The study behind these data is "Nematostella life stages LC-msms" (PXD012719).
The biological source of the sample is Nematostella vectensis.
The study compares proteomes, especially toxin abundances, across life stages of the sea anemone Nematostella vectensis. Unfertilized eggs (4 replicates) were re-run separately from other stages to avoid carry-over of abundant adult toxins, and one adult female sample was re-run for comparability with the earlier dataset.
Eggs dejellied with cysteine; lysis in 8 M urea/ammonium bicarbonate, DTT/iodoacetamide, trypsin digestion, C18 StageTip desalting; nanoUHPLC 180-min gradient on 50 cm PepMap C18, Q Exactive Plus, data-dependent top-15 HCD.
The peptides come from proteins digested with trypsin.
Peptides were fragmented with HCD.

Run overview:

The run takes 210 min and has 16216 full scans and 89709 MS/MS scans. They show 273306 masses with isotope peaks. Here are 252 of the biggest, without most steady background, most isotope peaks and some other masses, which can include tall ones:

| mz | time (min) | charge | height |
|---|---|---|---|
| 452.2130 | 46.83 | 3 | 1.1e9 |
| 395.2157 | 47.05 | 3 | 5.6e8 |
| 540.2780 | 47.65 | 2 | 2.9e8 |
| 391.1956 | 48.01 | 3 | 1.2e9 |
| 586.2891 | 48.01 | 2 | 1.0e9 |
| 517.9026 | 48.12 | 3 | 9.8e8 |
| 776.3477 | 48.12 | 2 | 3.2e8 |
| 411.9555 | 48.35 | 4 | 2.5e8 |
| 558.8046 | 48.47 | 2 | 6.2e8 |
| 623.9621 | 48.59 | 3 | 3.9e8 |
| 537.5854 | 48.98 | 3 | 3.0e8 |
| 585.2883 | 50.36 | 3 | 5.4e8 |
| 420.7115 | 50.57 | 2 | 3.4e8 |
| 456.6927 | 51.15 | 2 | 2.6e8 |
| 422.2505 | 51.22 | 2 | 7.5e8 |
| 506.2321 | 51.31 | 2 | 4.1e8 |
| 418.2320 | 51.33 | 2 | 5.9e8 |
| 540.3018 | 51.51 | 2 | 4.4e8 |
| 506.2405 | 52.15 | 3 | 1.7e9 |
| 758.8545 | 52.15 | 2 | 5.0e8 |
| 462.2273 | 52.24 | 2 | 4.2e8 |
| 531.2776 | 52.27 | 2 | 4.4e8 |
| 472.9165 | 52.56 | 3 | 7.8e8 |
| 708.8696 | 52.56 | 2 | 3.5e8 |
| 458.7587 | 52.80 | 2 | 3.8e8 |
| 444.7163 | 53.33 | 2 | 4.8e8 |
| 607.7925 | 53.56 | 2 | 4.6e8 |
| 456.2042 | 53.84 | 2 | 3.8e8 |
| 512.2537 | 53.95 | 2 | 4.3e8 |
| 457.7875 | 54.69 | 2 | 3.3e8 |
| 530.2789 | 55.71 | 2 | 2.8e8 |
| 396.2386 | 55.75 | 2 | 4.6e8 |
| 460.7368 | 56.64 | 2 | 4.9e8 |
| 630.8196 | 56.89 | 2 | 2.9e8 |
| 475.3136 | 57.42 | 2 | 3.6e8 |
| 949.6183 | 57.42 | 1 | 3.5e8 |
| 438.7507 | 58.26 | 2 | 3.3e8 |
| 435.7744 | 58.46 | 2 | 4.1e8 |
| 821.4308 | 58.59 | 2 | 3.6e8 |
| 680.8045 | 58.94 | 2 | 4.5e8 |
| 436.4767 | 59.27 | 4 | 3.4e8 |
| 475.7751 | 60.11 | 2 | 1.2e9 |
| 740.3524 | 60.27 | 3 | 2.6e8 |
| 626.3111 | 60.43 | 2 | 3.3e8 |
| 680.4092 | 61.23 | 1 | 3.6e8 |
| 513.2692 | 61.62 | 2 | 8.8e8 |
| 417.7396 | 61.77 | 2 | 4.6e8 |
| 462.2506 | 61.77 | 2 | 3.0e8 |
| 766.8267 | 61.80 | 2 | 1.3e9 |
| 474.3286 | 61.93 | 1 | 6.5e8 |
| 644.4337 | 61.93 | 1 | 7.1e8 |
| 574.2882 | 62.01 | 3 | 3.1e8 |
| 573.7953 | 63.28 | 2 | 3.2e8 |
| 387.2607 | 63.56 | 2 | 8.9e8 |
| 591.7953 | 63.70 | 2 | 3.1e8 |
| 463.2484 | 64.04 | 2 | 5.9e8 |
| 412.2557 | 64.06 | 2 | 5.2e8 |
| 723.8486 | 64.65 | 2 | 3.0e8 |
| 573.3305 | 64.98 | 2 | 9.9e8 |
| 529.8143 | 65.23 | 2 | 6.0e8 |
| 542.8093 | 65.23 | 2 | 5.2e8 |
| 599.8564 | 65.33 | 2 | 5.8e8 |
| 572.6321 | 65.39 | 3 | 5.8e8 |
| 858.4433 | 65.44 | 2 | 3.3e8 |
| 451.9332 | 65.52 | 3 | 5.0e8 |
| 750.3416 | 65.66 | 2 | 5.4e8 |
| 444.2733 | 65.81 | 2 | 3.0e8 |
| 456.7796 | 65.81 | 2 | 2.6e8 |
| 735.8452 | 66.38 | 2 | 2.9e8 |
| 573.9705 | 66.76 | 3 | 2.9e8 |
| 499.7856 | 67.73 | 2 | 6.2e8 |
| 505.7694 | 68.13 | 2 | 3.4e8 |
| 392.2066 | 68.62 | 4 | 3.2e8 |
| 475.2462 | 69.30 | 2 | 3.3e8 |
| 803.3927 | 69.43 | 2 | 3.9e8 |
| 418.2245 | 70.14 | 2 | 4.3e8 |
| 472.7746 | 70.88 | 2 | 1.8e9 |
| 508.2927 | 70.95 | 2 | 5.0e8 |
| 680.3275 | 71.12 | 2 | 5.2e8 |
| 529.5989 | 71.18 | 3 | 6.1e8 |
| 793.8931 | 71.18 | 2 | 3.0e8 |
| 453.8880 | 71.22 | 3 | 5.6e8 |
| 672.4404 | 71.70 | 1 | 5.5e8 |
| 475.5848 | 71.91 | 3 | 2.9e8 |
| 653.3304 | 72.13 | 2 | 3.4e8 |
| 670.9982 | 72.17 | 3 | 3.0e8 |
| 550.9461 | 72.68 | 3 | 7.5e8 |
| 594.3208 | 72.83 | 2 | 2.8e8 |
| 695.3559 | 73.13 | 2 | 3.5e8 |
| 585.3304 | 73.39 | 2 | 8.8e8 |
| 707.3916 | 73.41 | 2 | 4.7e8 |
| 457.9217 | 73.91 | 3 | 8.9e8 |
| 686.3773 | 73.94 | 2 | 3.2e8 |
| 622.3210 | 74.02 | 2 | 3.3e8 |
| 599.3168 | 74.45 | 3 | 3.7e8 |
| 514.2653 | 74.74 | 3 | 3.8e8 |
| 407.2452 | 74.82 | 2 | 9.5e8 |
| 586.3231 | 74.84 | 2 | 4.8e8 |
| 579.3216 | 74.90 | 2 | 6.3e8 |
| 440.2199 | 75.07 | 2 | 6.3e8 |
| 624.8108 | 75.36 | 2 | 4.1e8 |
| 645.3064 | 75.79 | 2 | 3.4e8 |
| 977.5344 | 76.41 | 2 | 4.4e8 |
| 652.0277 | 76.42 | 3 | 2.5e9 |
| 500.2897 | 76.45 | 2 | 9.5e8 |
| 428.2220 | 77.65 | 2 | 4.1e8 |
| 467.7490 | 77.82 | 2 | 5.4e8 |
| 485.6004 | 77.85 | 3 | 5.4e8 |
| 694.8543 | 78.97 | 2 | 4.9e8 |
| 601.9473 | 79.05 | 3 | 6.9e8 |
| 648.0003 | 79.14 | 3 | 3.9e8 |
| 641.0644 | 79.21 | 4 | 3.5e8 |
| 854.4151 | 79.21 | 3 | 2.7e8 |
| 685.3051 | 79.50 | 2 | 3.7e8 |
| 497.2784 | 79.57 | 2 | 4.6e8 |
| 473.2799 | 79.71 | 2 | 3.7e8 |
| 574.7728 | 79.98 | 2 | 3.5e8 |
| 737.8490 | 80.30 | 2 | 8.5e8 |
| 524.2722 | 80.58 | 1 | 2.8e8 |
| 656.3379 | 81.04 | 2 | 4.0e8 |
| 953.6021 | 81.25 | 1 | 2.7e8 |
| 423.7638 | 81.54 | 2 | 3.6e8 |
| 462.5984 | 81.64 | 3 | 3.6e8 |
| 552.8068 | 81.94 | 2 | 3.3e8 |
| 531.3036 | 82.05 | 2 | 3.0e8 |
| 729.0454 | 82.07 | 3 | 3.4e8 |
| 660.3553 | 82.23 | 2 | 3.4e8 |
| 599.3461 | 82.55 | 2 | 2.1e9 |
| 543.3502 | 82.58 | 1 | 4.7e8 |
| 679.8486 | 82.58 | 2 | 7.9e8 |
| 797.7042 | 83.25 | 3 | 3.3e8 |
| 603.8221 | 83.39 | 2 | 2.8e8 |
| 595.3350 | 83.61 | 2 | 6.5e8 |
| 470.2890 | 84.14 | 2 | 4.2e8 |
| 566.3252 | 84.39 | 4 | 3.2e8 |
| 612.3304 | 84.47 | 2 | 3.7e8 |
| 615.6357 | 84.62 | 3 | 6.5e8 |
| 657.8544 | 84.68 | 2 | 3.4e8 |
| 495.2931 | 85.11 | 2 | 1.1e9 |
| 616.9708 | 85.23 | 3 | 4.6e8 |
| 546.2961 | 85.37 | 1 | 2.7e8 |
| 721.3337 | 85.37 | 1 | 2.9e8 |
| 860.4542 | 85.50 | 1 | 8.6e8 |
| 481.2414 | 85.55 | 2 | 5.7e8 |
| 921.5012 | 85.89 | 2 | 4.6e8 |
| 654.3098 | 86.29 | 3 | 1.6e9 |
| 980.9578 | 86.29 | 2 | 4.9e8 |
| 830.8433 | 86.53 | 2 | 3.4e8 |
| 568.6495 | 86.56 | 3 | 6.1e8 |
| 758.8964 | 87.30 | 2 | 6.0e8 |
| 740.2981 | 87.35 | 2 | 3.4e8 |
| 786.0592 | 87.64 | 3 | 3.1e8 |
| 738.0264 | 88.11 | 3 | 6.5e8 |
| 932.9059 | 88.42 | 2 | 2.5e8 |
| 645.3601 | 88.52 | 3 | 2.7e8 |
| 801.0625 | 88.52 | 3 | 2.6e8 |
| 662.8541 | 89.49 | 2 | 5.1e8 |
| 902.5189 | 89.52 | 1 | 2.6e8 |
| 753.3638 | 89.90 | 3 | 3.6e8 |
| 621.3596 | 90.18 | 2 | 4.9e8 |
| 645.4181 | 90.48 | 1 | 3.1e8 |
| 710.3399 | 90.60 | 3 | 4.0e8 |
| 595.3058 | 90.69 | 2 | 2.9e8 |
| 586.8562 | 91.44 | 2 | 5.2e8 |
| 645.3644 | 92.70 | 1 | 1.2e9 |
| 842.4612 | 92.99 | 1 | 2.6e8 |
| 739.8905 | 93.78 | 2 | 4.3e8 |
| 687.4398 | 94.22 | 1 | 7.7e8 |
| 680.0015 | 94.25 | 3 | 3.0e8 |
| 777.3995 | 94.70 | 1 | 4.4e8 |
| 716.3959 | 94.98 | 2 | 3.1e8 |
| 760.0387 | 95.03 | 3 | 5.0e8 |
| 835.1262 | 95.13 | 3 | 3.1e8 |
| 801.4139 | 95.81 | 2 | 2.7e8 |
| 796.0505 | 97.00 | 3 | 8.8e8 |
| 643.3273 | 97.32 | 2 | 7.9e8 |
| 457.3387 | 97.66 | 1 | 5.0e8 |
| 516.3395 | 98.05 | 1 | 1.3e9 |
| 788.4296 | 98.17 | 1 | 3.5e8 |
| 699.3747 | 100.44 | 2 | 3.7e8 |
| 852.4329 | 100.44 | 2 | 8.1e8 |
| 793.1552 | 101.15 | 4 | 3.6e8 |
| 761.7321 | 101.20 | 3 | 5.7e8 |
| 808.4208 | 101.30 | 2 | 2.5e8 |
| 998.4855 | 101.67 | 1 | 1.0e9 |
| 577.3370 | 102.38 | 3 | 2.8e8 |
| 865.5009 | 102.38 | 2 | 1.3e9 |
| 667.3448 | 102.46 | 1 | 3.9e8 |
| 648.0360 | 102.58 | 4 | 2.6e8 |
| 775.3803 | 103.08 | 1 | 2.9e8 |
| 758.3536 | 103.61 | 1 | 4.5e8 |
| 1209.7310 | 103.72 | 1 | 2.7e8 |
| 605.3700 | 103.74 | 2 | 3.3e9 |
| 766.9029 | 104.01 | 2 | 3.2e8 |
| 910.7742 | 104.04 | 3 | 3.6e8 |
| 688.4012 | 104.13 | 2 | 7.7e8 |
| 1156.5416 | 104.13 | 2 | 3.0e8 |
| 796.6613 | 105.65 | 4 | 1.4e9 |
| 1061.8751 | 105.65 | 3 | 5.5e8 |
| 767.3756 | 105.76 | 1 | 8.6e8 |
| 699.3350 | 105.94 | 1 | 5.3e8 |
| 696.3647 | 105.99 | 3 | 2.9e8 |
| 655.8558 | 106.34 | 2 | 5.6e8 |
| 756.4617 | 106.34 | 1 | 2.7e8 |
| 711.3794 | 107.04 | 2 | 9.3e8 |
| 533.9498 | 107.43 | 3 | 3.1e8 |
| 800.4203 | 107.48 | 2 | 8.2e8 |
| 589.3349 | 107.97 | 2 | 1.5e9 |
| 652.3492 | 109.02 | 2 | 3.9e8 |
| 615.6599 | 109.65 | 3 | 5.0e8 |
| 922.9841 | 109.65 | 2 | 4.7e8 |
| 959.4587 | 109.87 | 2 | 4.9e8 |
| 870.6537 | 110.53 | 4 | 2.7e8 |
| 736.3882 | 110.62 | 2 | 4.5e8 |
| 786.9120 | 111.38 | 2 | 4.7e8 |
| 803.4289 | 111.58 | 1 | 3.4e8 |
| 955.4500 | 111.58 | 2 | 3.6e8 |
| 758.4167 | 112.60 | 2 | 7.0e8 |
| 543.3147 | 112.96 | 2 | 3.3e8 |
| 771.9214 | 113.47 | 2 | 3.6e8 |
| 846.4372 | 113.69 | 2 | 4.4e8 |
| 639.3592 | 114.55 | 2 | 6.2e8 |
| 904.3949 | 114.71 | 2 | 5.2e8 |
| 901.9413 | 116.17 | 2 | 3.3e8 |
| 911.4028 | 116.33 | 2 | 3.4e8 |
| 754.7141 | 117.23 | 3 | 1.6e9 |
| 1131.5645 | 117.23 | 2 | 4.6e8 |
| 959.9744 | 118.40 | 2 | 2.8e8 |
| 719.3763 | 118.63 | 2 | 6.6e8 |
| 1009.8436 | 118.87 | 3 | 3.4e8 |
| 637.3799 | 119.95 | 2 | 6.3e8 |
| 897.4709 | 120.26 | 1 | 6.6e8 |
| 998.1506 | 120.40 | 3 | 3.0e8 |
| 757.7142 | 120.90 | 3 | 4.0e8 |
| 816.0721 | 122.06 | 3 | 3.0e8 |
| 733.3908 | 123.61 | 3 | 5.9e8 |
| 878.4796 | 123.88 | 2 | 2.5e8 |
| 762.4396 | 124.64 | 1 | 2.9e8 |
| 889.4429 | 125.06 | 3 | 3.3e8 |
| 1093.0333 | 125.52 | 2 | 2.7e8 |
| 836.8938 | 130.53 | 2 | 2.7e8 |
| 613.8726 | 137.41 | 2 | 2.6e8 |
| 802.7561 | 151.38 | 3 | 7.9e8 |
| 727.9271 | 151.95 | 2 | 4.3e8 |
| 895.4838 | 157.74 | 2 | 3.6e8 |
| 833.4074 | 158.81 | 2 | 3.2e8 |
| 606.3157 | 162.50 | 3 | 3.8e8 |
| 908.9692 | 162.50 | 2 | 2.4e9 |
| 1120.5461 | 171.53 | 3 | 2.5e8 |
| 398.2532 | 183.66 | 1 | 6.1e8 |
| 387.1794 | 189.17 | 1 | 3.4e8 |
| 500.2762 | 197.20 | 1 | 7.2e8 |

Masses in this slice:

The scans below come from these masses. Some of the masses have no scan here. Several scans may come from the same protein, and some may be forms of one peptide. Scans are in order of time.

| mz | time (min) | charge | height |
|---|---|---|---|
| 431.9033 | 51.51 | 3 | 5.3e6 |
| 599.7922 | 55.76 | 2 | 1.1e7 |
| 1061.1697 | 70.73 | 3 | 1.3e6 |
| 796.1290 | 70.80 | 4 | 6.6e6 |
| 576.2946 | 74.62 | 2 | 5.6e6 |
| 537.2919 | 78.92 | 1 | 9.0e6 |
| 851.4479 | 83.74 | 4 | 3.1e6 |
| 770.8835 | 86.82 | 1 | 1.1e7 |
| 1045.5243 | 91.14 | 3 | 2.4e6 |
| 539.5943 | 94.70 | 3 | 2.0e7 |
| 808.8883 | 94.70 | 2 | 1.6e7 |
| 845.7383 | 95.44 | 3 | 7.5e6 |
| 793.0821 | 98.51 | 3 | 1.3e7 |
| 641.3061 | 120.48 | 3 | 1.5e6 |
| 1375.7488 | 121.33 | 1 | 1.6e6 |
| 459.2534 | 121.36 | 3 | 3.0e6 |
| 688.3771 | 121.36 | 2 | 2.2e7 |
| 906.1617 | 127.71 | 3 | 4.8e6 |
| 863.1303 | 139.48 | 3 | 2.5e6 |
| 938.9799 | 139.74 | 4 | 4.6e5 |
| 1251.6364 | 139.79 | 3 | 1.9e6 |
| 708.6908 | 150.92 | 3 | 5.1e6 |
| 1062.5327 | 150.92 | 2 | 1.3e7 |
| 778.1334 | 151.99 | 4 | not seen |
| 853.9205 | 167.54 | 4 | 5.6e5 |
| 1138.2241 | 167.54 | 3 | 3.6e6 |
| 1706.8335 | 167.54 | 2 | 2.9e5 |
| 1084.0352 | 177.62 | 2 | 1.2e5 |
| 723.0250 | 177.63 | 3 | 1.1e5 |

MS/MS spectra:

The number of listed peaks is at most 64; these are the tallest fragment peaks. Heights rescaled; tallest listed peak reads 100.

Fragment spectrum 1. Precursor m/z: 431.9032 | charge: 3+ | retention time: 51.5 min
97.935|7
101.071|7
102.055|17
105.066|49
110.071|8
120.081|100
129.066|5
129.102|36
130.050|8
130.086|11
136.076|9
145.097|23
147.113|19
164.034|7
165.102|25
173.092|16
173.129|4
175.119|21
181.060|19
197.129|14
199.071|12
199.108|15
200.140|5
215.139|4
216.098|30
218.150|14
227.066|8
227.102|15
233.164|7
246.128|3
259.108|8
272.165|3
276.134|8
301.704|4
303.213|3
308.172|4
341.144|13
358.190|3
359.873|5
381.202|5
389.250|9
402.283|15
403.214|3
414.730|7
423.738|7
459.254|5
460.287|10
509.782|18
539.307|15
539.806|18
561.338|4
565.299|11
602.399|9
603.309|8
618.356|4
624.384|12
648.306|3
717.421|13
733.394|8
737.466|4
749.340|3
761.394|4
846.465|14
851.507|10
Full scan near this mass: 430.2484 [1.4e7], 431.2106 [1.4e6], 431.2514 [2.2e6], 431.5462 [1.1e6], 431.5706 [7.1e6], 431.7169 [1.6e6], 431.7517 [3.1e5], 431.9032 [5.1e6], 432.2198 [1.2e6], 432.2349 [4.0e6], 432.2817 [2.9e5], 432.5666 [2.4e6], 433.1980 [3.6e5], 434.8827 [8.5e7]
Annotated peaks: 147.113 -> y1; 218.150 -> y2; 624.384 -> y6; 737.466 -> y7; 851.507 -> y8; 539.307 -> y10++; 359.873 -> y10+++; 216.098 -> b2; 129.102 -> y1-H2O; 130.086 -> y1-NH3; 200.140 -> y2-H2O; 199.071 -> b2-NH3; 101.071 -> Imm-Q; 102.055 -> Imm-E; 110.071 -> Imm-H; 539.806 -> y10++ 13C
Peptide: SQPENIGHLVAK at M+1
Reliability: very high
Alternative assignments: none close
Source protein: Talin (NEMVEDRAFT_v1g159935, A7RL15)

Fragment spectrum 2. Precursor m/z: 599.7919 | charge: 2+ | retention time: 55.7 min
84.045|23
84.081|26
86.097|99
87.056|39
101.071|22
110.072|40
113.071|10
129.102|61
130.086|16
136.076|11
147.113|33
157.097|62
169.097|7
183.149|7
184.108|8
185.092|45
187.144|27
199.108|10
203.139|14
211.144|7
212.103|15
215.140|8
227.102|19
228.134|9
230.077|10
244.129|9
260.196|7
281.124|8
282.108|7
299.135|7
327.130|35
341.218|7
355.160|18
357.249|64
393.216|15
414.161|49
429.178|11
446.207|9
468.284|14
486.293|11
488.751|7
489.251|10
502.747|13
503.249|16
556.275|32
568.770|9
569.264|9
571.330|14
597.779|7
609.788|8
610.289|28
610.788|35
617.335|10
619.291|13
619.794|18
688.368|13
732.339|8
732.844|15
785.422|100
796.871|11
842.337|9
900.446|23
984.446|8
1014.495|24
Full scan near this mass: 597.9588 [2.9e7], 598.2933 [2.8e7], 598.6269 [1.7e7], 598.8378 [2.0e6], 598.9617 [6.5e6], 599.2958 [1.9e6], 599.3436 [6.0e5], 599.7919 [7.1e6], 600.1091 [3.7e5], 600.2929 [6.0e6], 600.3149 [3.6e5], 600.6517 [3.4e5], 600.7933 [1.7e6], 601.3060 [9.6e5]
Annotated peaks: 147.113 -> y1; 260.196 -> y2; 357.249 -> y3; 486.293 -> y4; 617.335 -> y5; 688.368 -> y6; 785.422 -> y7; 393.216 -> y7++; 900.446 -> y8; 1014.495 -> y9; 556.275 -> y10++; 185.092 -> b2; 299.135 -> b3; 414.161 -> b4; 842.337 -> b8; 129.102 -> y1-H2O; 130.086 -> y1-NH3; 468.284 -> y4-H2O; 281.124 -> b3-H2O; 282.108 -> b3-NH3; 157.097 -> a2; 169.097 -> PA internal; 183.149 -> PL-CO internal; 184.108 -> PN-CO internal; 199.108 -> EP-CO internal; 211.144 -> PL internal; 212.103 -> PN internal; 227.102 -> EP internal; 230.077 -> ND internal; 327.130 -> PND internal; 429.178 -> PAME internal; 84.045 -> Imm-E-H2O; 84.081 -> Imm-K-NH3; 86.097 -> Imm-L/I; 87.056 -> Imm-N
Peptide: SPNDPAMEPLK
Reliability: very high
Alternative assignments: none close
Source protein: Talin (NEMVEDRAFT_v1g159935, A7RL15)

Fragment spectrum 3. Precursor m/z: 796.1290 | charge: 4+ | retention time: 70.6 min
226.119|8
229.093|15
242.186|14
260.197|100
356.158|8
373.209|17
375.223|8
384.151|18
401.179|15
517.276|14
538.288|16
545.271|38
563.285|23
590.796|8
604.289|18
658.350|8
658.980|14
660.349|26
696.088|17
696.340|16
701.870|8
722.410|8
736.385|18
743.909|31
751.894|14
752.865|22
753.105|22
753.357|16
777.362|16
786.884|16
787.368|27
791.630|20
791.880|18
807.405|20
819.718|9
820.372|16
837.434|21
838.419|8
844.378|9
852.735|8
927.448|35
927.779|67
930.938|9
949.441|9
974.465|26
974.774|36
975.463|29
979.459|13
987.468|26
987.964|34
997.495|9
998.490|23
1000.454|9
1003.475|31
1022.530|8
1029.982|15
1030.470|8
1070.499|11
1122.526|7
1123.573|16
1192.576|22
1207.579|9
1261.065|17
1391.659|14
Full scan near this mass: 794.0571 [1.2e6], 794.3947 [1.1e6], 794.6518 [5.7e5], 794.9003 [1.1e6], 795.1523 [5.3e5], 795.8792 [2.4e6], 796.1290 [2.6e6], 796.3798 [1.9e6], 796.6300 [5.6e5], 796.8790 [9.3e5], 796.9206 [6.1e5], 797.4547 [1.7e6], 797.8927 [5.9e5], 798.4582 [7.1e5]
Annotated peaks: 260.197 -> y2; 375.223 -> y3; 538.288 -> y4; 722.410 -> y6; 837.434 -> y7; 1192.576 -> y10; 1391.659 -> y12; 696.340 -> y12++; 987.468 -> y18++; 927.448 -> y25+++; 1003.475 -> y28+++; 401.179 -> b5; 1070.499 -> b11; 1207.579 -> b12; 604.289 -> b12++; 930.938 -> b19++; 820.372 -> b24+++; 242.186 -> y2-H2O; 787.368 -> y14-H2O++; 384.151 -> b5-NH3; 1029.982 -> b21-NH3++; 791.630 -> prec-NH3++++; 229.093 -> GGN internal; 791.880 -> prec-NH3++++ 13C; 927.779 -> y25+++ 13C; 987.964 -> y18++ 13C
Peptide: TAGGNPQVHHAHPAVDEAAQSMHDAIYDLK at M+1
Reliability: high
Alternative assignments: none close
Source protein: Talin (NEMVEDRAFT_v1g159935, A7RL15)

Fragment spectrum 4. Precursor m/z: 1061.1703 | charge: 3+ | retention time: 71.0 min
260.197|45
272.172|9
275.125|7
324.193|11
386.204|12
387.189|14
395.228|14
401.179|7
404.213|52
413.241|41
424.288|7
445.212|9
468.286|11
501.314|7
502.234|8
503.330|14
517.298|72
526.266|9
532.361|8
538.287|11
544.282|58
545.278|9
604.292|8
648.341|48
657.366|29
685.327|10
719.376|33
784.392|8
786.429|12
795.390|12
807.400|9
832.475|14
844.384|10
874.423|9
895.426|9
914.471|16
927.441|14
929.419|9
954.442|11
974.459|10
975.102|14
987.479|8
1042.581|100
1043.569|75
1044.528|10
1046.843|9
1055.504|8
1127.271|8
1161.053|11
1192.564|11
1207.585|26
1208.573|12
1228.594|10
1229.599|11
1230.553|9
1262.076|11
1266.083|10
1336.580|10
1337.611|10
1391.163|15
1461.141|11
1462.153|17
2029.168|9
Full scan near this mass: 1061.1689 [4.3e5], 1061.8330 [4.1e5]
Annotated peaks: 260.197 -> y2; 538.287 -> y4; 1192.564 -> y10; 987.479 -> y18++; 1228.594 -> y22++; 401.179 -> b5; 1207.585 -> b12; 604.292 -> b12++; 795.390 -> b16++; 895.426 -> b18++; 1461.141 -> b28++
Peptide: TAGGNPQVHHAHPAVDEAAQSMHDAIYDLK at M+1
Reliability: high
Alternative assignments: none close
Source protein: Talin (NEMVEDRAFT_v1g159935, A7RL15)

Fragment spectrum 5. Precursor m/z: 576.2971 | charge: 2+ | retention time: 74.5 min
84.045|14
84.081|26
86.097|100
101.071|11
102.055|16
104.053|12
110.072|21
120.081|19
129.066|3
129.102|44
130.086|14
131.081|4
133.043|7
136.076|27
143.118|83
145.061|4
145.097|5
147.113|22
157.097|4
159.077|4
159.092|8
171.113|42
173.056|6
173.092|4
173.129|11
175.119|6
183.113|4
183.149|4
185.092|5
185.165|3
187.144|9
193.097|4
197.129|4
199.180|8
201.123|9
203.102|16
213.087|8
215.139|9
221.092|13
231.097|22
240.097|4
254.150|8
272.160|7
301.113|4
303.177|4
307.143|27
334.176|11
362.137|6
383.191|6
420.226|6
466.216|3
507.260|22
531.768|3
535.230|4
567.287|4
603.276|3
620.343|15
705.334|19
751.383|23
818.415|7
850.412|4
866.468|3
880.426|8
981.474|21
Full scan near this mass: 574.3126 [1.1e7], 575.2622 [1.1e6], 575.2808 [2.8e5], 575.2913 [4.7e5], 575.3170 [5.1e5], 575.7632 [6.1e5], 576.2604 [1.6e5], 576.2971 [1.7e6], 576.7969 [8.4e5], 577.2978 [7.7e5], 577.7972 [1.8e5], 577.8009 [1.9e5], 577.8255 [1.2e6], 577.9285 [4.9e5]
Annotated peaks: 147.113 -> y1; 307.143 -> y2; 420.226 -> y3; 507.260 -> y4; 620.343 -> y5; 751.383 -> y6; 880.426 -> y7; 981.474 -> y8; 171.113 -> b2; 272.160 -> b3; 129.102 -> y1-H2O; 130.086 -> y1-NH3; 531.768 -> y9-H2O++; 254.150 -> b3-H2O; 383.191 -> b4-H2O; 143.118 -> a2; 567.287 -> prec-H2O++; 173.129 -> VT-CO internal; 183.113 -> VT-H2O internal; 201.123 -> VT internal; 203.102 -> TE-CO internal; 213.087 -> TE-H2O internal; 231.097 -> TE internal; 362.137 -> TEM internal; 84.045 -> Imm-E-H2O; 84.081 -> Imm-K-NH3; 86.097 -> Imm-L/I; 102.055 -> Imm-E; 104.053 -> Imm-M; 133.043 -> Imm-C(cam)
Peptide: AVTEMLSIC(cam)K
Reliability: very high
Alternative assignments: none close
Source protein: Talin (NEMVEDRAFT_v1g159935, A7RL15)

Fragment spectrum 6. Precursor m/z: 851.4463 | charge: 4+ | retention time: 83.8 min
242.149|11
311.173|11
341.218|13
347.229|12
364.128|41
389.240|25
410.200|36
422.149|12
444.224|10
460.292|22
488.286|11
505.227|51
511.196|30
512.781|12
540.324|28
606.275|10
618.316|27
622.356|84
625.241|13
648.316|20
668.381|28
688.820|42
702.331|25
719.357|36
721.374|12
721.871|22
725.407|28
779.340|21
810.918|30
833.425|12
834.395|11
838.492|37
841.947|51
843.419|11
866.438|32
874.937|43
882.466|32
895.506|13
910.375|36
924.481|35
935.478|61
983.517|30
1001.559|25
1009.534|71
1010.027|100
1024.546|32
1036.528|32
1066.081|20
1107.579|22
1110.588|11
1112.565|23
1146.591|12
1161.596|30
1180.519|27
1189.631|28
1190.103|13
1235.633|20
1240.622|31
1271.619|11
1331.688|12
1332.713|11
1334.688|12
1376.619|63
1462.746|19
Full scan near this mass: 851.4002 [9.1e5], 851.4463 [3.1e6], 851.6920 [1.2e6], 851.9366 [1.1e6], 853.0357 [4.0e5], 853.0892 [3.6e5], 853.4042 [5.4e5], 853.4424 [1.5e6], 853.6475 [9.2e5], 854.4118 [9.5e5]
Annotated peaks: 622.356 -> y5; 935.478 -> y8; 1036.528 -> y9; 1107.579 -> y10; 1235.633 -> y11; 618.316 -> y11++; 1334.688 -> y12; 1462.746 -> y14; 810.918 -> y16++; 874.937 -> y17++; 924.481 -> y18++; 1009.534 -> y20++; 1066.081 -> y21++; 540.324 -> b5; 668.381 -> b6; 725.407 -> b7; 838.492 -> b8; 895.506 -> b9; 1024.546 -> b10; 512.781 -> b10++; 1271.619 -> b12; 721.374 -> b14++; 866.438 -> y17-NH3++; 882.466 -> b17-H2O++; 341.218 -> LVQ internal; 721.871 -> b14++ 13C; 1010.027 -> y20++ 13C
Peptide: IRNGVQGLGESC(cam)IGLVQSAGAVQATPTDPYSKK at M+1
Reliability: very high
Alternative assignments: none close
Source protein: Talin (NEMVEDRAFT_v1g159935, A7RL15)

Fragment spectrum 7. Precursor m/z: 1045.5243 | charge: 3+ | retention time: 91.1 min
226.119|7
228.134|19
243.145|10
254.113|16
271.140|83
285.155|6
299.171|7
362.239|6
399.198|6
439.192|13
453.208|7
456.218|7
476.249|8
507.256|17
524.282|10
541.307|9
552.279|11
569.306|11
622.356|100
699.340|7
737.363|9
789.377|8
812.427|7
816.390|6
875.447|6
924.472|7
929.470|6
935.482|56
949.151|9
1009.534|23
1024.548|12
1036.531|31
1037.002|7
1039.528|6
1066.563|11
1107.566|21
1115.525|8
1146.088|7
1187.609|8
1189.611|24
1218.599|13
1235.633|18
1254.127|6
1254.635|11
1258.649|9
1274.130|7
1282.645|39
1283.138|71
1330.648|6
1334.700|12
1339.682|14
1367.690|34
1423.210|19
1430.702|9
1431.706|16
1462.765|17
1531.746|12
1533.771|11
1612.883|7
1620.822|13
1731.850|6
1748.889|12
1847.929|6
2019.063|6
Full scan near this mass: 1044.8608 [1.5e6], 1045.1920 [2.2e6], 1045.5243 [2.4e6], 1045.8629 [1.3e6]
Annotated peaks: 362.239 -> y3; 622.356 -> y5; 935.482 -> y8; 1036.531 -> y9; 1107.566 -> y10; 1235.633 -> y11; 1334.700 -> y12; 1462.765 -> y14; 1533.771 -> y15; 1620.822 -> y16; 1748.889 -> y17; 1847.929 -> y18; 924.472 -> y18++; 1009.534 -> y20++; 1146.088 -> y22++; 1189.611 -> y23++; 1254.127 -> y24++; 1282.645 -> y25++; 1367.690 -> y27++; 1431.706 -> y28++; 271.140 -> b3; 399.198 -> b4; 456.218 -> b5; 569.306 -> b6; 1115.525 -> b11; 1218.599 -> y11-NH3; 1731.850 -> y17-NH3; 1274.130 -> y25-NH3++; 1330.648 -> y26-NH3++; 1423.210 -> y28-NH3++; 254.113 -> b3-NH3; 439.192 -> b5-NH3; 552.279 -> b6-NH3; 737.363 -> b8-H2O; 243.145 -> a3; 541.307 -> a6; 228.134 -> VQ internal; 285.155 -> GVQ internal; 299.171 -> QGL internal; 476.249 -> PYSK internal; 1254.635 -> y24++ 13C; 1283.138 -> y25++ 13C
Peptide: NGVQGLGESC(cam)IGLVQSAGAVQATPTDPYSKK at M+2
Reliability: very high
Alternative assignments: none close
Source protein: Talin (NEMVEDRAFT_v1g159935, A7RL15)

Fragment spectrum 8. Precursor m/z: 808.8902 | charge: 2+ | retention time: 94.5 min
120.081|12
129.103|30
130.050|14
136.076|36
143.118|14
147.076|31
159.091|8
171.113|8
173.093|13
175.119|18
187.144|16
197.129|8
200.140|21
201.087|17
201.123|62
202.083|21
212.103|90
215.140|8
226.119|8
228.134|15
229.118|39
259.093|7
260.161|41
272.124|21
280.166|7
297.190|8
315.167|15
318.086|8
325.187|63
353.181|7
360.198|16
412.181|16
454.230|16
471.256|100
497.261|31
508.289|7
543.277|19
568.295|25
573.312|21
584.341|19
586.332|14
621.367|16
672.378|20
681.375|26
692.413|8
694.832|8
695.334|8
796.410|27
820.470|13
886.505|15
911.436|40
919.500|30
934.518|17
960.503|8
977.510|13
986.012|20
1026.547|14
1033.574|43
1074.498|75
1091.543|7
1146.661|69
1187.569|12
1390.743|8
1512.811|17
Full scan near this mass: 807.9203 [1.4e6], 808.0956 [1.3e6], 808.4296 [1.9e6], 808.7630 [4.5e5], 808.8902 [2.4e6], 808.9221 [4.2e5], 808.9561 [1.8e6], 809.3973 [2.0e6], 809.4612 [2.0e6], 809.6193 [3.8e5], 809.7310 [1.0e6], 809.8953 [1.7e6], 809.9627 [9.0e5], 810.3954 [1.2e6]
Annotated peaks: 175.119 -> y1; 360.198 -> y3; 497.261 -> y4; 568.295 -> y5; 681.375 -> y6; 796.410 -> y7; 911.436 -> y8; 1074.498 -> y9; 1187.569 -> y10; 694.832 -> y12++; 229.118 -> b2; 543.277 -> b5; 412.181 -> b4-H2O; 201.123 -> a2; 315.167 -> ISN internal; 136.076 -> Imm-Y; 695.334 -> y12++ 13C
Peptide: DISNLYDDIAHNAR
Reliability: very high
Alternative assignments: none close
Source protein: Talin (NEMVEDRAFT_v1g159935, A7RL15)

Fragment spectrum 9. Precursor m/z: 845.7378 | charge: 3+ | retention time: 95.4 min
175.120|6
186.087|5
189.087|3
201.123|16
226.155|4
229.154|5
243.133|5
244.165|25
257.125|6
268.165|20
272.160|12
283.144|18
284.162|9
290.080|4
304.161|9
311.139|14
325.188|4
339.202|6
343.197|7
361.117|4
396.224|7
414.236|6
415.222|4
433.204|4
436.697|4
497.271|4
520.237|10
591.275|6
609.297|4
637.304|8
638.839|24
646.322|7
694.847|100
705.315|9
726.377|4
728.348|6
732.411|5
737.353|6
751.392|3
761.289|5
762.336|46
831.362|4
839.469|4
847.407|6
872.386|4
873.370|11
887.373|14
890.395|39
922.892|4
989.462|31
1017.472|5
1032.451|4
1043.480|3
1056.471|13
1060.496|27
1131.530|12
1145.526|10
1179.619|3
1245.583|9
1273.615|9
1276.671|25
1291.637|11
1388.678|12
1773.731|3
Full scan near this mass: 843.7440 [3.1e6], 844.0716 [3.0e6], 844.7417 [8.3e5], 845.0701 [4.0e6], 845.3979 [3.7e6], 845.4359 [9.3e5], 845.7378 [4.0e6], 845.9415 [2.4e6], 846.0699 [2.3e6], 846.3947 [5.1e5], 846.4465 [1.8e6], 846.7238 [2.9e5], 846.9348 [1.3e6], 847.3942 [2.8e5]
Annotated peaks: 175.120 -> y1; 304.161 -> y2; 433.204 -> y3; 520.237 -> y4; 591.275 -> y5; 705.315 -> y6; 762.336 -> y7; 890.395 -> y8; 989.462 -> y9; 1060.496 -> y10; 1131.530 -> y11; 1245.583 -> y12; 201.123 -> b2; 272.160 -> b3; 343.197 -> b4; 414.236 -> b5; 872.386 -> y8-H2O; 873.370 -> y8-NH3; 436.697 -> y8-H2O++; 1043.480 -> y10-NH3; 325.188 -> b4-H2O; 396.224 -> b5-H2O; 497.271 -> b6-H2O; 726.377 -> b8-H2O; 839.469 -> b9-H2O; 244.165 -> a3; 186.087 -> AN internal; 257.125 -> AAN internal; 290.080 -> C(cam)E internal; 361.117 -> C(cam)EA internal
Peptide: TVAAATQTLC(cam)EAANAAVQGNASEER at M+2
Reliability: very high
Alternative assignments: none close
Source protein: Talin (NEMVEDRAFT_v1g159935, A7RL15)

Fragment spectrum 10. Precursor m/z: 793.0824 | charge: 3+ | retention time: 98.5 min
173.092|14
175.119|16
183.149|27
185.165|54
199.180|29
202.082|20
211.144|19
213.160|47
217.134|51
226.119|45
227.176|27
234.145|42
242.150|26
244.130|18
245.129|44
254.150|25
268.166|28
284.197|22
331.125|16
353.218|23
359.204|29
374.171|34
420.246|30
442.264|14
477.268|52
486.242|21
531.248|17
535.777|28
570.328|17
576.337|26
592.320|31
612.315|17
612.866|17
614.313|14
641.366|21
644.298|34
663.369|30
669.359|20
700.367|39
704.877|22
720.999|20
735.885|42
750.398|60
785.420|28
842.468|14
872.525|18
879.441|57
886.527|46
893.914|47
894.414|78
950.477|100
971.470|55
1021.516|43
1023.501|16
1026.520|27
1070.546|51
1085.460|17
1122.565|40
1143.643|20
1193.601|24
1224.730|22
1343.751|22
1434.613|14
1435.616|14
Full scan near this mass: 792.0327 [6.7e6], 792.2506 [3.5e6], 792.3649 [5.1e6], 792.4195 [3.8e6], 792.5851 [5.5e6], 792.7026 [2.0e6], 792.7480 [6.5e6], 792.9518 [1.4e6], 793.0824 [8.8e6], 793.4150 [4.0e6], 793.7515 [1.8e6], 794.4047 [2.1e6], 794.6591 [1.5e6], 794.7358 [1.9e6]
Annotated peaks: 234.145 -> y2; 420.246 -> y4; 477.268 -> y5; 576.337 -> y6; 663.369 -> y7; 750.398 -> y8; 879.441 -> y9; 950.477 -> y10; 1021.516 -> y11; 1122.565 -> y12; 1193.601 -> y13; 213.160 -> b2; 284.197 -> b3; 442.264 -> b5; 570.328 -> b6; 641.366 -> b7; 971.470 -> b10; 1070.546 -> b11; 353.218 -> b4-H2O; 185.165 -> a2; 173.092 -> AT internal; 226.119 -> ATA-H2O internal; 244.130 -> ATA internal; 331.125 -> SQD internal
Peptide: LVASAQASQDVLATAAESSVGSVSK at M+1
Reliability: very high
Alternative assignments: none close
Source protein: Talin (NEMVEDRAFT_v1g159935, A7RL15)

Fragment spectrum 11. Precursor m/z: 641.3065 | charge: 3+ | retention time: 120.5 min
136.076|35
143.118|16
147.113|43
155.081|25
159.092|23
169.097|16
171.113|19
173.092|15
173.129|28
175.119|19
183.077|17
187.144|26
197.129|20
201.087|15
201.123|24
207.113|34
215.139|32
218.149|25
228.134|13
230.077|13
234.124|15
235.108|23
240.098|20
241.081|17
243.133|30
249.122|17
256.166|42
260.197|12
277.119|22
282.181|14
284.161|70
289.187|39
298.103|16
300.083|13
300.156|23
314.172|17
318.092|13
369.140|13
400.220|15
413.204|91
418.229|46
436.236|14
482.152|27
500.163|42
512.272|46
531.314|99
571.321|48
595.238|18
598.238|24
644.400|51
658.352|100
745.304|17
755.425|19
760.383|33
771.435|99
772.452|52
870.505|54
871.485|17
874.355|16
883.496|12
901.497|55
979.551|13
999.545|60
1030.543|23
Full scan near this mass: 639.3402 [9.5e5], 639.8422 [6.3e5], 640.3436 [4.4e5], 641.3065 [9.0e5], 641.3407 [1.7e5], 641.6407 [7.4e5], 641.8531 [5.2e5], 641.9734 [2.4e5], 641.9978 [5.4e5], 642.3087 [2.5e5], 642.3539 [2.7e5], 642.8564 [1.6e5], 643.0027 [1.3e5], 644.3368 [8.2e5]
Annotated peaks: 147.113 -> y1; 218.149 -> y2; 289.187 -> y3; 418.229 -> y4; 531.314 -> y5; 644.400 -> y6; 772.452 -> y7; 901.497 -> y8; 1030.543 -> y9; 201.087 -> b2; 745.304 -> b7; 201.123 -> y2-NH3; 400.220 -> y4-H2O; 755.425 -> y7-NH3; 883.496 -> y8-H2O; 183.077 -> b2-H2O; 298.103 -> b3-H2O; 500.163 -> b5-H2O; 874.355 -> b8-H2O; 173.092 -> a2; 300.083 -> DDS-H2O internal; 314.172 -> LEA internal; 318.092 -> DDS internal
Peptide: EADDSLNFEEQILEAAK
Reliability: very high
Alternative assignments: none close
Source protein: Talin (NEMVEDRAFT_v1g159935, A7RL15)

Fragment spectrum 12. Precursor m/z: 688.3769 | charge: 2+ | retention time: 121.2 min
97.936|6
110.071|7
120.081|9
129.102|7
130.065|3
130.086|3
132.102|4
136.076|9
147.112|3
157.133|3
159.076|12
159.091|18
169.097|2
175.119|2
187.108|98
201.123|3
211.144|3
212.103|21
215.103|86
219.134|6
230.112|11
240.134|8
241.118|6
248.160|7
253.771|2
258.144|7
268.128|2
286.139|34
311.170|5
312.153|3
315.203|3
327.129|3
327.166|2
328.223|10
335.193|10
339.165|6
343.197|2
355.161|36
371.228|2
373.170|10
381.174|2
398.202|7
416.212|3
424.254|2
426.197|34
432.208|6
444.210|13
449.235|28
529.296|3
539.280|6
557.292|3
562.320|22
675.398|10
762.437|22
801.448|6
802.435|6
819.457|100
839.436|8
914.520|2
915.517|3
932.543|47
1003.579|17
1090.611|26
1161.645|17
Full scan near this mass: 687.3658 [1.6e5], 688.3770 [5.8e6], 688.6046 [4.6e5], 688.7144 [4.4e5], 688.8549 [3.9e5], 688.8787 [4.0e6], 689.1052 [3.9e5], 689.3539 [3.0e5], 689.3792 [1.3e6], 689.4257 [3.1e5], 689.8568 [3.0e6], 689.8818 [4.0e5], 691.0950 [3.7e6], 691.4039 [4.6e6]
Annotated peaks: 147.112 -> y1; 248.160 -> y2; 335.193 -> y3; 449.235 -> y4; 562.320 -> y5; 675.398 -> y6; 762.437 -> y7; 819.457 -> y8; 932.543 -> y9; 1003.579 -> y10; 1090.611 -> y11; 1161.645 -> y12; 215.103 -> b2; 286.139 -> b3; 373.170 -> b4; 444.210 -> b5; 557.292 -> b6; 129.102 -> y1-H2O; 130.086 -> y1-NH3; 432.208 -> y4-NH3; 801.448 -> y8-H2O; 802.435 -> y8-NH3; 914.520 -> y9-H2O; 915.517 -> y9-NH3; 268.128 -> b3-H2O; 355.161 -> b4-H2O; 426.197 -> b5-H2O; 539.280 -> b6-H2O; 187.108 -> a2; 258.144 -> a3; 416.212 -> a5; 529.296 -> a6; 159.076 -> AS internal; 201.123 -> SL internal; 212.103 -> ASA-H2O internal; 230.112 -> ASA internal; 343.197 -> ASAL internal; 371.228 -> LGSL internal
Peptide: DVASALGSLINSTK
Reliability: very high
Alternative assignments: none close
Source protein: Talin (NEMVEDRAFT_v1g159935, A7RL15)

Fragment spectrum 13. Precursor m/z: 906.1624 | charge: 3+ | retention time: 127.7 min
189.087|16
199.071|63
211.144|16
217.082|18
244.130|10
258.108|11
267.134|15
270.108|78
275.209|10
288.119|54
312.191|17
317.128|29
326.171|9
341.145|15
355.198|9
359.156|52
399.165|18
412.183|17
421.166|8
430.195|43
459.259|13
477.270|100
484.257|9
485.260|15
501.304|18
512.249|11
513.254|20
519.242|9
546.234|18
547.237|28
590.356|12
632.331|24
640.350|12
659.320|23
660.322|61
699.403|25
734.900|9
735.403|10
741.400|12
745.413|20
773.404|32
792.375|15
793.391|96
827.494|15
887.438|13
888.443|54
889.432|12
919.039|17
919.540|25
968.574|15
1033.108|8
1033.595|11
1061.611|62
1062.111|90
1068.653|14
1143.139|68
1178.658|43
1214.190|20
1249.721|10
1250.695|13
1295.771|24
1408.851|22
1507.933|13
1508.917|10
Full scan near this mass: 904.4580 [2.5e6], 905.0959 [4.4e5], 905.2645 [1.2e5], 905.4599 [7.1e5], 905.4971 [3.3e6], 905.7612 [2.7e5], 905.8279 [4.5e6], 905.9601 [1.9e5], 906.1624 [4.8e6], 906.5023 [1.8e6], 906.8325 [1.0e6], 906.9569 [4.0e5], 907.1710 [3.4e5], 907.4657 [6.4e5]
Annotated peaks: 275.209 -> y2; 501.304 -> y4; 699.403 -> y6; 827.494 -> y7; 1068.653 -> y9; 1295.771 -> y11; 1408.851 -> y12; 1507.933 -> y13; 919.039 -> y16++; 968.574 -> y17++; 1033.108 -> y18++; 1061.611 -> y19++; 1143.139 -> y20++; 1178.658 -> y21++; 1214.190 -> y22++; 217.082 -> b2; 288.119 -> b3; 359.156 -> b4; 430.195 -> b5; 199.071 -> b2-H2O; 270.108 -> b3-H2O; 341.145 -> b4-H2O; 412.183 -> b5-H2O; 189.087 -> a2; 244.130 -> TAA internal; 355.198 -> PEK internal; 919.540 -> y16++ 13C; 1062.111 -> y19++ 13C
Peptide: DTAAAYGEVSELVINILQKPTPEKK at M+2
Reliability: very high
Alternative assignments: none close
Source protein: Talin (NEMVEDRAFT_v1g159935, A7RL15)

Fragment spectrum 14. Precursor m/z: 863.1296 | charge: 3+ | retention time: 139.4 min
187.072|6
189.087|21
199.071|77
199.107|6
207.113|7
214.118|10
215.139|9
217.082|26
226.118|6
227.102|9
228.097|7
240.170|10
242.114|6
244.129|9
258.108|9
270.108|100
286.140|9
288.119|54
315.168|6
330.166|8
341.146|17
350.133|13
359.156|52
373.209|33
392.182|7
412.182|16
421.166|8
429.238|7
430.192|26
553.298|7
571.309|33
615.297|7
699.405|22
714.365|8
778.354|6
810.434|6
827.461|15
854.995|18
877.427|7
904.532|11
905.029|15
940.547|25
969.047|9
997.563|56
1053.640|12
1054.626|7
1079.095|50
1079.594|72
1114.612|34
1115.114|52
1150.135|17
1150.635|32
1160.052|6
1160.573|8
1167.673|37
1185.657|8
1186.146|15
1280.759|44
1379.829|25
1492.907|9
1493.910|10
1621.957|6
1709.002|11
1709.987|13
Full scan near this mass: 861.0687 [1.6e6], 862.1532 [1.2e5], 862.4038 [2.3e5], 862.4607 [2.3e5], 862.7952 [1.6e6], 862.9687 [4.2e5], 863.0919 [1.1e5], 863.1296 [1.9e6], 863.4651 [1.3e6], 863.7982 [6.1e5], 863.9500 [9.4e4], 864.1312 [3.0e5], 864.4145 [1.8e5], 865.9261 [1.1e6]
Annotated peaks: 373.209 -> y3; 571.309 -> y5; 699.405 -> y6; 827.461 -> y7; 940.547 -> y8; 1053.640 -> y9; 1167.673 -> y10; 1280.759 -> y11; 1379.829 -> y12; 1492.907 -> y13; 1621.957 -> y14; 1709.002 -> y15; 854.995 -> y15++; 904.532 -> y16++; 969.047 -> y17++; 997.563 -> y18++; 1079.095 -> y19++; 1114.612 -> y20++; 1150.135 -> y21++; 1185.657 -> y22++; 217.082 -> b2; 288.119 -> b3; 359.156 -> b4; 430.192 -> b5; 553.298 -> y5-H2O; 810.434 -> y7-NH3; 199.071 -> b2-H2O; 270.108 -> b3-H2O; 341.146 -> b4-H2O; 412.182 -> b5-H2O; 189.087 -> a2; 187.072 -> GE internal; 199.107 -> PT internal; 214.118 -> AAA internal; 226.118 -> TAA-H2O internal; 227.102 -> PE internal; 244.129 -> TAA internal; 286.140 -> GEV internal; 315.168 -> TAAA internal; 330.166 -> SEL internal; 350.133 -> YGE internal; 429.238 -> VSEL internal; 905.029 -> y16++ 13C; 1079.594 -> y19++ 13C; 1115.114 -> y20++ 13C; 1150.635 -> y21++ 13C; 1493.910 -> y13 13C
Peptide: DTAAAYGEVSELVINILQKPTPEK at M+1
Reliability: very high
Alternative assignments: none close
Source protein: Talin (NEMVEDRAFT_v1g159935, A7RL15)

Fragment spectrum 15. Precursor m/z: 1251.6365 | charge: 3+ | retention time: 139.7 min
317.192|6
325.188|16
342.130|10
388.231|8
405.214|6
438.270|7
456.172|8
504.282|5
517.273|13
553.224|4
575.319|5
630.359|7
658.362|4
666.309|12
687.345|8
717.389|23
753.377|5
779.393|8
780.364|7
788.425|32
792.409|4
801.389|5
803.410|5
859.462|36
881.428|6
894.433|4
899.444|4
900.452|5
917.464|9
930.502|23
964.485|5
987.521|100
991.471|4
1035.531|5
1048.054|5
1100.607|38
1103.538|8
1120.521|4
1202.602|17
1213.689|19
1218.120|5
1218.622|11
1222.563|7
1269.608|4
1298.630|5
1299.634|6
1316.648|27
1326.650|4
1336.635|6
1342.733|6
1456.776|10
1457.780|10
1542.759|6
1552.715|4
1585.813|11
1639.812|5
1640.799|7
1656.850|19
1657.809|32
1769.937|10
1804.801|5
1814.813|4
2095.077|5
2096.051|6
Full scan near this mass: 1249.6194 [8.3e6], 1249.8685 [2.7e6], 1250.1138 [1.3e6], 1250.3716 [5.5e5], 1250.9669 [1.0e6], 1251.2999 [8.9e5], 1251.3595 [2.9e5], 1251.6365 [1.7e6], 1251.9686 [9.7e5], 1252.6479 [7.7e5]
Annotated peaks: 317.192 -> y3; 388.231 -> y4; 517.273 -> y5; 630.359 -> y6; 717.389 -> y7; 859.462 -> y9; 930.502 -> y10; 987.521 -> y11; 1100.607 -> y12; 1213.689 -> y13; 1342.733 -> y14; 1456.776 -> y15; 1585.813 -> y16; 1656.850 -> y17; 1769.937 -> y18; 1218.120 -> y24++; 788.425 -> b8; 917.464 -> b9; 1103.538 -> b10; 1202.602 -> b11; 1316.648 -> b12; 1542.759 -> b14; 991.471 -> b18++; 1269.608 -> b23++; 1639.812 -> y17-NH3; 899.444 -> b9-H2O; 1298.630 -> b12-H2O; 1299.634 -> b12-NH3; 325.188 -> PNI internal; 342.130 -> PED internal; 438.270 -> PNII internal; 456.172 -> NPED internal; 553.224 -> PEDPN internal; 666.309 -> PEDPNI internal; 900.452 -> b9-H2O 13C; 1218.622 -> y24++ 13C; 1457.780 -> y15 13C
Peptide: TAETLKGSEWVNPEDPNIIAENELLGAAASIEAAAR at M+2
Reliability: high
Alternative assignments: none close
Source protein: Talin (NEMVEDRAFT_v1g159935, A7RL15)

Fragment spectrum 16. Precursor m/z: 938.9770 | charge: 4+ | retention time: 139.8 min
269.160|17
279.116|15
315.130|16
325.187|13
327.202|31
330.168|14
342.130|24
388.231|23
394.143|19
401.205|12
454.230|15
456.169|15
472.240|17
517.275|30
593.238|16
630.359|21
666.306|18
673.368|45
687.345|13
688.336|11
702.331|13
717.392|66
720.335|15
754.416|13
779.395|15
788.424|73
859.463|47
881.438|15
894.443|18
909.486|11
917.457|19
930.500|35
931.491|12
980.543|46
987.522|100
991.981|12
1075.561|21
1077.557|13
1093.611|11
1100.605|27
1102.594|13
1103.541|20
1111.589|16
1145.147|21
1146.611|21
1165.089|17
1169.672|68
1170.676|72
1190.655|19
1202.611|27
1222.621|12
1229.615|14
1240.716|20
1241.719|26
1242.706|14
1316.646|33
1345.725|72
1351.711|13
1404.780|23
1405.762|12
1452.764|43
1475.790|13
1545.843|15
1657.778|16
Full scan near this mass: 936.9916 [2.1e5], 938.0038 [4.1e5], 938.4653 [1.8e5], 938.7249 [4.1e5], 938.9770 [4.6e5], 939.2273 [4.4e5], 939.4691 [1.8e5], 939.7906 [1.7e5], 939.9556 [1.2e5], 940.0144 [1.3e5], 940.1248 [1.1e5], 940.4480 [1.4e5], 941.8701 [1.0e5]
Annotated peaks: 388.231 -> y4; 517.275 -> y5; 630.359 -> y6; 717.392 -> y7; 859.463 -> y9; 930.500 -> y10; 987.522 -> y11; 1100.605 -> y12; 788.424 -> b8; 917.457 -> b9; 1103.541 -> b10; 1202.611 -> b11; 1316.646 -> b12; 1657.778 -> b15; 315.130 -> AEN internal; 325.187 -> PNI internal; 330.168 -> SIE internal; 342.130 -> PED internal; 401.205 -> ASIE internal; 666.306 -> PEDPNI internal
Peptide: TAETLKGSEWVNPEDPNIIAENELLGAAASIEAAAR at M+2
Reliability: moderate
Alternative assignments: TAETLKGSEWVNPEDPN(deam)IIAENELLGAAASIEAAAR at M+1 - very low; TAETLKGSEWVNPEDPNIIAEN(deam)ELLGAAASIEAAAR at M+1 - very low
The extra dalton could be deamidation or an isotope peak.
Source protein: Talin (NEMVEDRAFT_v1g159935, A7RL15)

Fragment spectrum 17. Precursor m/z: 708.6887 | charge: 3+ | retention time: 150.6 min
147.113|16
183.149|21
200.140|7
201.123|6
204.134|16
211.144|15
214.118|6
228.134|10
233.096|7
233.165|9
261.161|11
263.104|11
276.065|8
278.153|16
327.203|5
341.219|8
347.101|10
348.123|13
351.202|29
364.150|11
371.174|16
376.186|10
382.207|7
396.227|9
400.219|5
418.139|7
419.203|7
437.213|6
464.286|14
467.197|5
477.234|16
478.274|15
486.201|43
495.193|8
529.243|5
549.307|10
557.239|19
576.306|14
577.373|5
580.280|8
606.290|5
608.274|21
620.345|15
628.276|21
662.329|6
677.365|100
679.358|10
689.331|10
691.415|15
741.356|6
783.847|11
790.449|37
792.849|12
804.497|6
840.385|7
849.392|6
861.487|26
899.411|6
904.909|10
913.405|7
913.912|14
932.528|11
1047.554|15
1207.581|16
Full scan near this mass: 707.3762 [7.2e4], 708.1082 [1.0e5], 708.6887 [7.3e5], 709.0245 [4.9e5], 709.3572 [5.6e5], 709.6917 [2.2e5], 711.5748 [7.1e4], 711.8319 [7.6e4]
Annotated peaks: 147.113 -> y1; 278.153 -> y2; 478.274 -> y4; 549.307 -> y5; 620.345 -> y6; 677.365 -> y7; 790.449 -> y8; 861.487 -> y9; 932.528 -> y10; 1047.554 -> y11; 1207.581 -> y12; 233.096 -> b2; 348.123 -> b3; 495.193 -> b4; 608.274 -> b5; 689.331 -> b6-H2O; 467.197 -> a4; 580.280 -> a5; 347.101 -> C(cam)DA internal; 364.150 -> TDF internal; 371.174 -> PLC(cam) internal; 376.186 -> DFL internal; 418.139 -> C(cam)DAA internal; 477.234 -> TDFL internal; 486.201 -> PLC(cam)D internal; 557.239 -> PLC(cam)DA internal; 628.276 -> PLC(cam)DAA internal
Peptide: MTDFLVPLC(cam)DAAIGAASLMK
Reliability: very high
Alternative assignments: none close
Source protein: Talin (NEMVEDRAFT_v1g159935, A7RL15)

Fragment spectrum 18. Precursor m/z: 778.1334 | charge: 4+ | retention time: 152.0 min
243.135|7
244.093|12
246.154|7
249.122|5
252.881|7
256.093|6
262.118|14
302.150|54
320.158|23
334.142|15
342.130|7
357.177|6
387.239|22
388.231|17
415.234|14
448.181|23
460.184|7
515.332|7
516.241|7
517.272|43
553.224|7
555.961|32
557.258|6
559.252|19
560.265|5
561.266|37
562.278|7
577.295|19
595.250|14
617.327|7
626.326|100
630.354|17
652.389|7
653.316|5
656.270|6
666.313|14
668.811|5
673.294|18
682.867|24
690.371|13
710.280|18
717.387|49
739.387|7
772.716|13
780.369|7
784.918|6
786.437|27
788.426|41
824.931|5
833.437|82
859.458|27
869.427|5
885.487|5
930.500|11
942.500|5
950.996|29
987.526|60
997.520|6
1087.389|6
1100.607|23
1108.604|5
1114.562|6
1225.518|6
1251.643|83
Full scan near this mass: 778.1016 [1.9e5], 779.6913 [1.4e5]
Annotated peaks: 246.154 -> y2; 388.231 -> y4; 517.272 -> y5; 630.354 -> y6; 717.387 -> y7; 788.426 -> y8; 859.458 -> y9; 930.500 -> y10; 987.526 -> y11; 1100.607 -> y12; 942.500 -> y19++; 460.184 -> b4; 559.252 -> b5; 673.294 -> b6; 1225.518 -> b11; 256.093 -> b3-H2O; 656.270 -> b6-NH3; 342.130 -> PED internal; 553.224 -> PEDPN internal; 666.313 -> PEDPNI internal
Peptide: GSEWVNPEDPNIIAEN(deam)ELLGAAASIEAAAR at M+1
Reliability: moderate
Alternative assignments: GSEWVNPEDPN(deam)IIAENELLGAAASIEAAAR at M+1 - very low; GSEWVNPEDPNIIAENELLGAAASIEAAAR at M+2 - very low
The extra dalton could be deamidation or an isotope peak.
Source protein: Talin (NEMVEDRAFT_v1g159935, A7RL15)

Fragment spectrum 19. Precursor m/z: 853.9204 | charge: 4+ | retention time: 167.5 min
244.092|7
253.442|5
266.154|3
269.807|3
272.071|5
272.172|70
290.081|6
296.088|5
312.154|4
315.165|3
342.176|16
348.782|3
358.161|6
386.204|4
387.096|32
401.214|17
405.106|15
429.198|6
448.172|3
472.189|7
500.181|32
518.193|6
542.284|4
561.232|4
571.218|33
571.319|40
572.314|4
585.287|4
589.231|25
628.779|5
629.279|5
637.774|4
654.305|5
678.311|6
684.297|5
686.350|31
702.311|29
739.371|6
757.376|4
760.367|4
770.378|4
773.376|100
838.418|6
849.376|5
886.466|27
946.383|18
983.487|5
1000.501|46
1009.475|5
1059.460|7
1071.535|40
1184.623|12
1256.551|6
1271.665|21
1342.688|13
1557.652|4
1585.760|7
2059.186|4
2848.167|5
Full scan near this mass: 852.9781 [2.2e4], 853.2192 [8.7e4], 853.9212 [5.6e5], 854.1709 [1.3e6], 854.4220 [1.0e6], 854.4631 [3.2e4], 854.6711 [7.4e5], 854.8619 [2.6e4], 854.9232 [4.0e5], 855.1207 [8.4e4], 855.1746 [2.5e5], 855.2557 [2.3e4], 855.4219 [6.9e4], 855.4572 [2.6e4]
Annotated peaks: 272.172 -> y2; 401.214 -> y3; 571.319 -> y5; 686.350 -> y6; 773.376 -> y7; 886.466 -> y8; 1000.501 -> y9; 1071.535 -> y10; 1184.623 -> y11; 1271.665 -> y12; 1342.688 -> y13; 1585.760 -> y15; 290.081 -> b2; 405.106 -> b3; 518.193 -> b4; 589.231 -> b5; 702.311 -> b6; 946.383 -> b8; 1059.460 -> b9; 983.487 -> y9-NH3; 272.071 -> b2-H2O; 387.096 -> b3-H2O; 500.181 -> b4-H2O; 571.218 -> b5-H2O; 684.297 -> b6-H2O; 1256.551 -> b11-H2O; 561.232 -> a5; 244.092 -> DQ internal; 315.165 -> NTV internal; 342.176 -> INN internal; 358.161 -> IED internal; 386.204 -> SLAN internal; 429.198 -> AIED internal
Peptide: EC(cam)DLAIEDINTVINNLDQASLANISDGLEPR
Reliability: very high
Alternative assignments: none close
Source protein: Talin (NEMVEDRAFT_v1g159935, A7RL15)

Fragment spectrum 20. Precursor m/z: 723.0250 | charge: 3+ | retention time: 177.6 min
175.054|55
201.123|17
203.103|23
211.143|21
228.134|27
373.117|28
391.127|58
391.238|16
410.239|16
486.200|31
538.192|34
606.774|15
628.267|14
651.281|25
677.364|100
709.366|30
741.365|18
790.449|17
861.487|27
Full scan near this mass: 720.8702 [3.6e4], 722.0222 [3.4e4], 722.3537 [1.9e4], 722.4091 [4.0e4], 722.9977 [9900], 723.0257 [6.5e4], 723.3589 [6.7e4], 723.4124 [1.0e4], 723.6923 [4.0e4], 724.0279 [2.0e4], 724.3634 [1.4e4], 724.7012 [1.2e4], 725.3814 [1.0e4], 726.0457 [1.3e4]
Annotated peaks: 391.238 -> y3; 677.364 -> y7; 790.449 -> y8; 861.487 -> y9; 709.366 -> y14++; 175.054 -> b1; 391.127 -> b3; 538.192 -> b4; 651.281 -> b5; 373.117 -> b3-H2O; 201.123 -> SL internal; 211.143 -> PL internal; 486.200 -> PLC(cam)D internal
Peptide: (carb)-MTDFLVPLC(cam)DAAIGAASLMK
Reliability: low
Alternative assignments: none close
Source protein: Talin (NEMVEDRAFT_v1g159935, A7RL15), if the peptide is right

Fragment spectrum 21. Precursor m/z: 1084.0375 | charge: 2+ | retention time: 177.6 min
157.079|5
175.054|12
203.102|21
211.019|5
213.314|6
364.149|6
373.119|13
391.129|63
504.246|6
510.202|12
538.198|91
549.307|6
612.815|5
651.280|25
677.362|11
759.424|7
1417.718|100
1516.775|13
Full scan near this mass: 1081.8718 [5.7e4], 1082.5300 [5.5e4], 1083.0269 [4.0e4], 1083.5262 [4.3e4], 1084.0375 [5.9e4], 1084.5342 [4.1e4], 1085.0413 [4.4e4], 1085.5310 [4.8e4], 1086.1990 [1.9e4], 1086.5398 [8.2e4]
Annotated peaks: 549.307 -> y5; 677.362 -> y7; 1417.718 -> y14; 1516.775 -> y15; 175.054 -> b1; 391.129 -> b3; 538.198 -> b4; 651.280 -> b5; 373.119 -> b3-H2O; 510.202 -> a4; 364.149 -> TDF internal
Peptide: (carb)-MTDFLVPLC(cam)DAAIGAASLMK
Reliability: low
Alternative assignments: none close
Source protein: Talin (NEMVEDRAFT_v1g159935, A7RL15), if the peptide is right

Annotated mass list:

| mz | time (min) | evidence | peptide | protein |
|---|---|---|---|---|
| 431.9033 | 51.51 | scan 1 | SQPENIGHLVAK at M+1 | Talin (A7RL15) |
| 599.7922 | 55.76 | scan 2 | SPNDPAMEPLK | Talin (A7RL15) |
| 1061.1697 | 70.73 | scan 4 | TAGGNPQVHHAHPAVDEAAQSMHDAIYDLK at M+1 | Talin (A7RL15) |
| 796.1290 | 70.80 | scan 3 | TAGGNPQVHHAHPAVDEAAQSMHDAIYDLK at M+1 | Talin (A7RL15) |
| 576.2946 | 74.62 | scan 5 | AVTEMLSIC(cam)K | Talin (A7RL15) |
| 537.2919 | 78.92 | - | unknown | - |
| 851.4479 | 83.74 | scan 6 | IRNGVQGLGESC(cam)IGLVQSAGAVQATPTDPYSKK at M+1 | Talin (A7RL15) |
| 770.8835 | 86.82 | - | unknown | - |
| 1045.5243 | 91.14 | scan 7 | NGVQGLGESC(cam)IGLVQSAGAVQATPTDPYSKK at M+2 | Talin (A7RL15) |
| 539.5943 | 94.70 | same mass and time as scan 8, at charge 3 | DISNLYDDIAHNAR | Talin (A7RL15) |
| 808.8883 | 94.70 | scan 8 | DISNLYDDIAHNAR | Talin (A7RL15) |
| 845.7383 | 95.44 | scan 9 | TVAAATQTLC(cam)EAANAAVQGNASEER at M+2 | Talin (A7RL15) |
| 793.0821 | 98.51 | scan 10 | LVASAQASQDVLATAAESSVGSVSK at M+1 | Talin (A7RL15) |
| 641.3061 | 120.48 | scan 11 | EADDSLNFEEQILEAAK | Talin (A7RL15) |
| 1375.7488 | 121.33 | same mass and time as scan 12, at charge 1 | DVASALGSLINSTK | Talin (A7RL15) |
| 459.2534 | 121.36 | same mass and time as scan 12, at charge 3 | DVASALGSLINSTK | Talin (A7RL15) |
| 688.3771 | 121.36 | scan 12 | DVASALGSLINSTK | Talin (A7RL15) |
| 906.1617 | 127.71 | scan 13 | DTAAAYGEVSELVINILQKPTPEKK at M+2 | Talin (A7RL15) |
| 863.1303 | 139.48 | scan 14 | DTAAAYGEVSELVINILQKPTPEK at M+1 | Talin (A7RL15) |
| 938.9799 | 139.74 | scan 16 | TAETLKGSEWVNPEDPNIIAENELLGAAASIEAAAR at M+2 (uncertain) | Talin (A7RL15) |
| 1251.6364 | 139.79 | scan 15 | TAETLKGSEWVNPEDPNIIAENELLGAAASIEAAAR at M+2 | Talin (A7RL15) |
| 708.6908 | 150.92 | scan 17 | MTDFLVPLC(cam)DAAIGAASLMK | Talin (A7RL15) |
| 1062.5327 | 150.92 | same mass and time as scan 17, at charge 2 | MTDFLVPLC(cam)DAAIGAASLMK | Talin (A7RL15) |
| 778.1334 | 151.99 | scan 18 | GSEWVNPEDPNIIAEN(deam)ELLGAAASIEAAAR at M+1 (uncertain) | Talin (A7RL15) |
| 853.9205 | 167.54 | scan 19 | EC(cam)DLAIEDINTVINNLDQASLANISDGLEPR | Talin (A7RL15) |
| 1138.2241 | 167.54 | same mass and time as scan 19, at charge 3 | EC(cam)DLAIEDINTVINNLDQASLANISDGLEPR | Talin (A7RL15) |
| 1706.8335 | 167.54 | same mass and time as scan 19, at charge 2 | EC(cam)DLAIEDINTVINNLDQASLANISDGLEPR | Talin (A7RL15) |
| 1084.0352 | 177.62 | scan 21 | (carb)-MTDFLVPLC(cam)DAAIGAASLMK (only a guess) | Talin (A7RL15), if the peptide is right |
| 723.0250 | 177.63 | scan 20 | (carb)-MTDFLVPLC(cam)DAAIGAASLMK (only a guess) | Talin (A7RL15), if the peptide is right |

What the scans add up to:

- Scans 1, 2, 3, 4, 5, 6, 7, 8, 9, 10, 11, 12, 13, 14, 15, 16, 17, 18 and 19: 17 peptides of Talin (NEMVEDRAFT_v1g159935, A7RL15). These scans cover residues 1676-1706, 1738-1769, 1797-1826, 1907-1920, 1935-1967, 2053-2077, 2106-2119, 2125-2135, 2231-2240, 2261-2285, 2305-2340, 2353-2369 and 2418-2442 of its 2506 residues. Scans 20 and 21 may belong here too.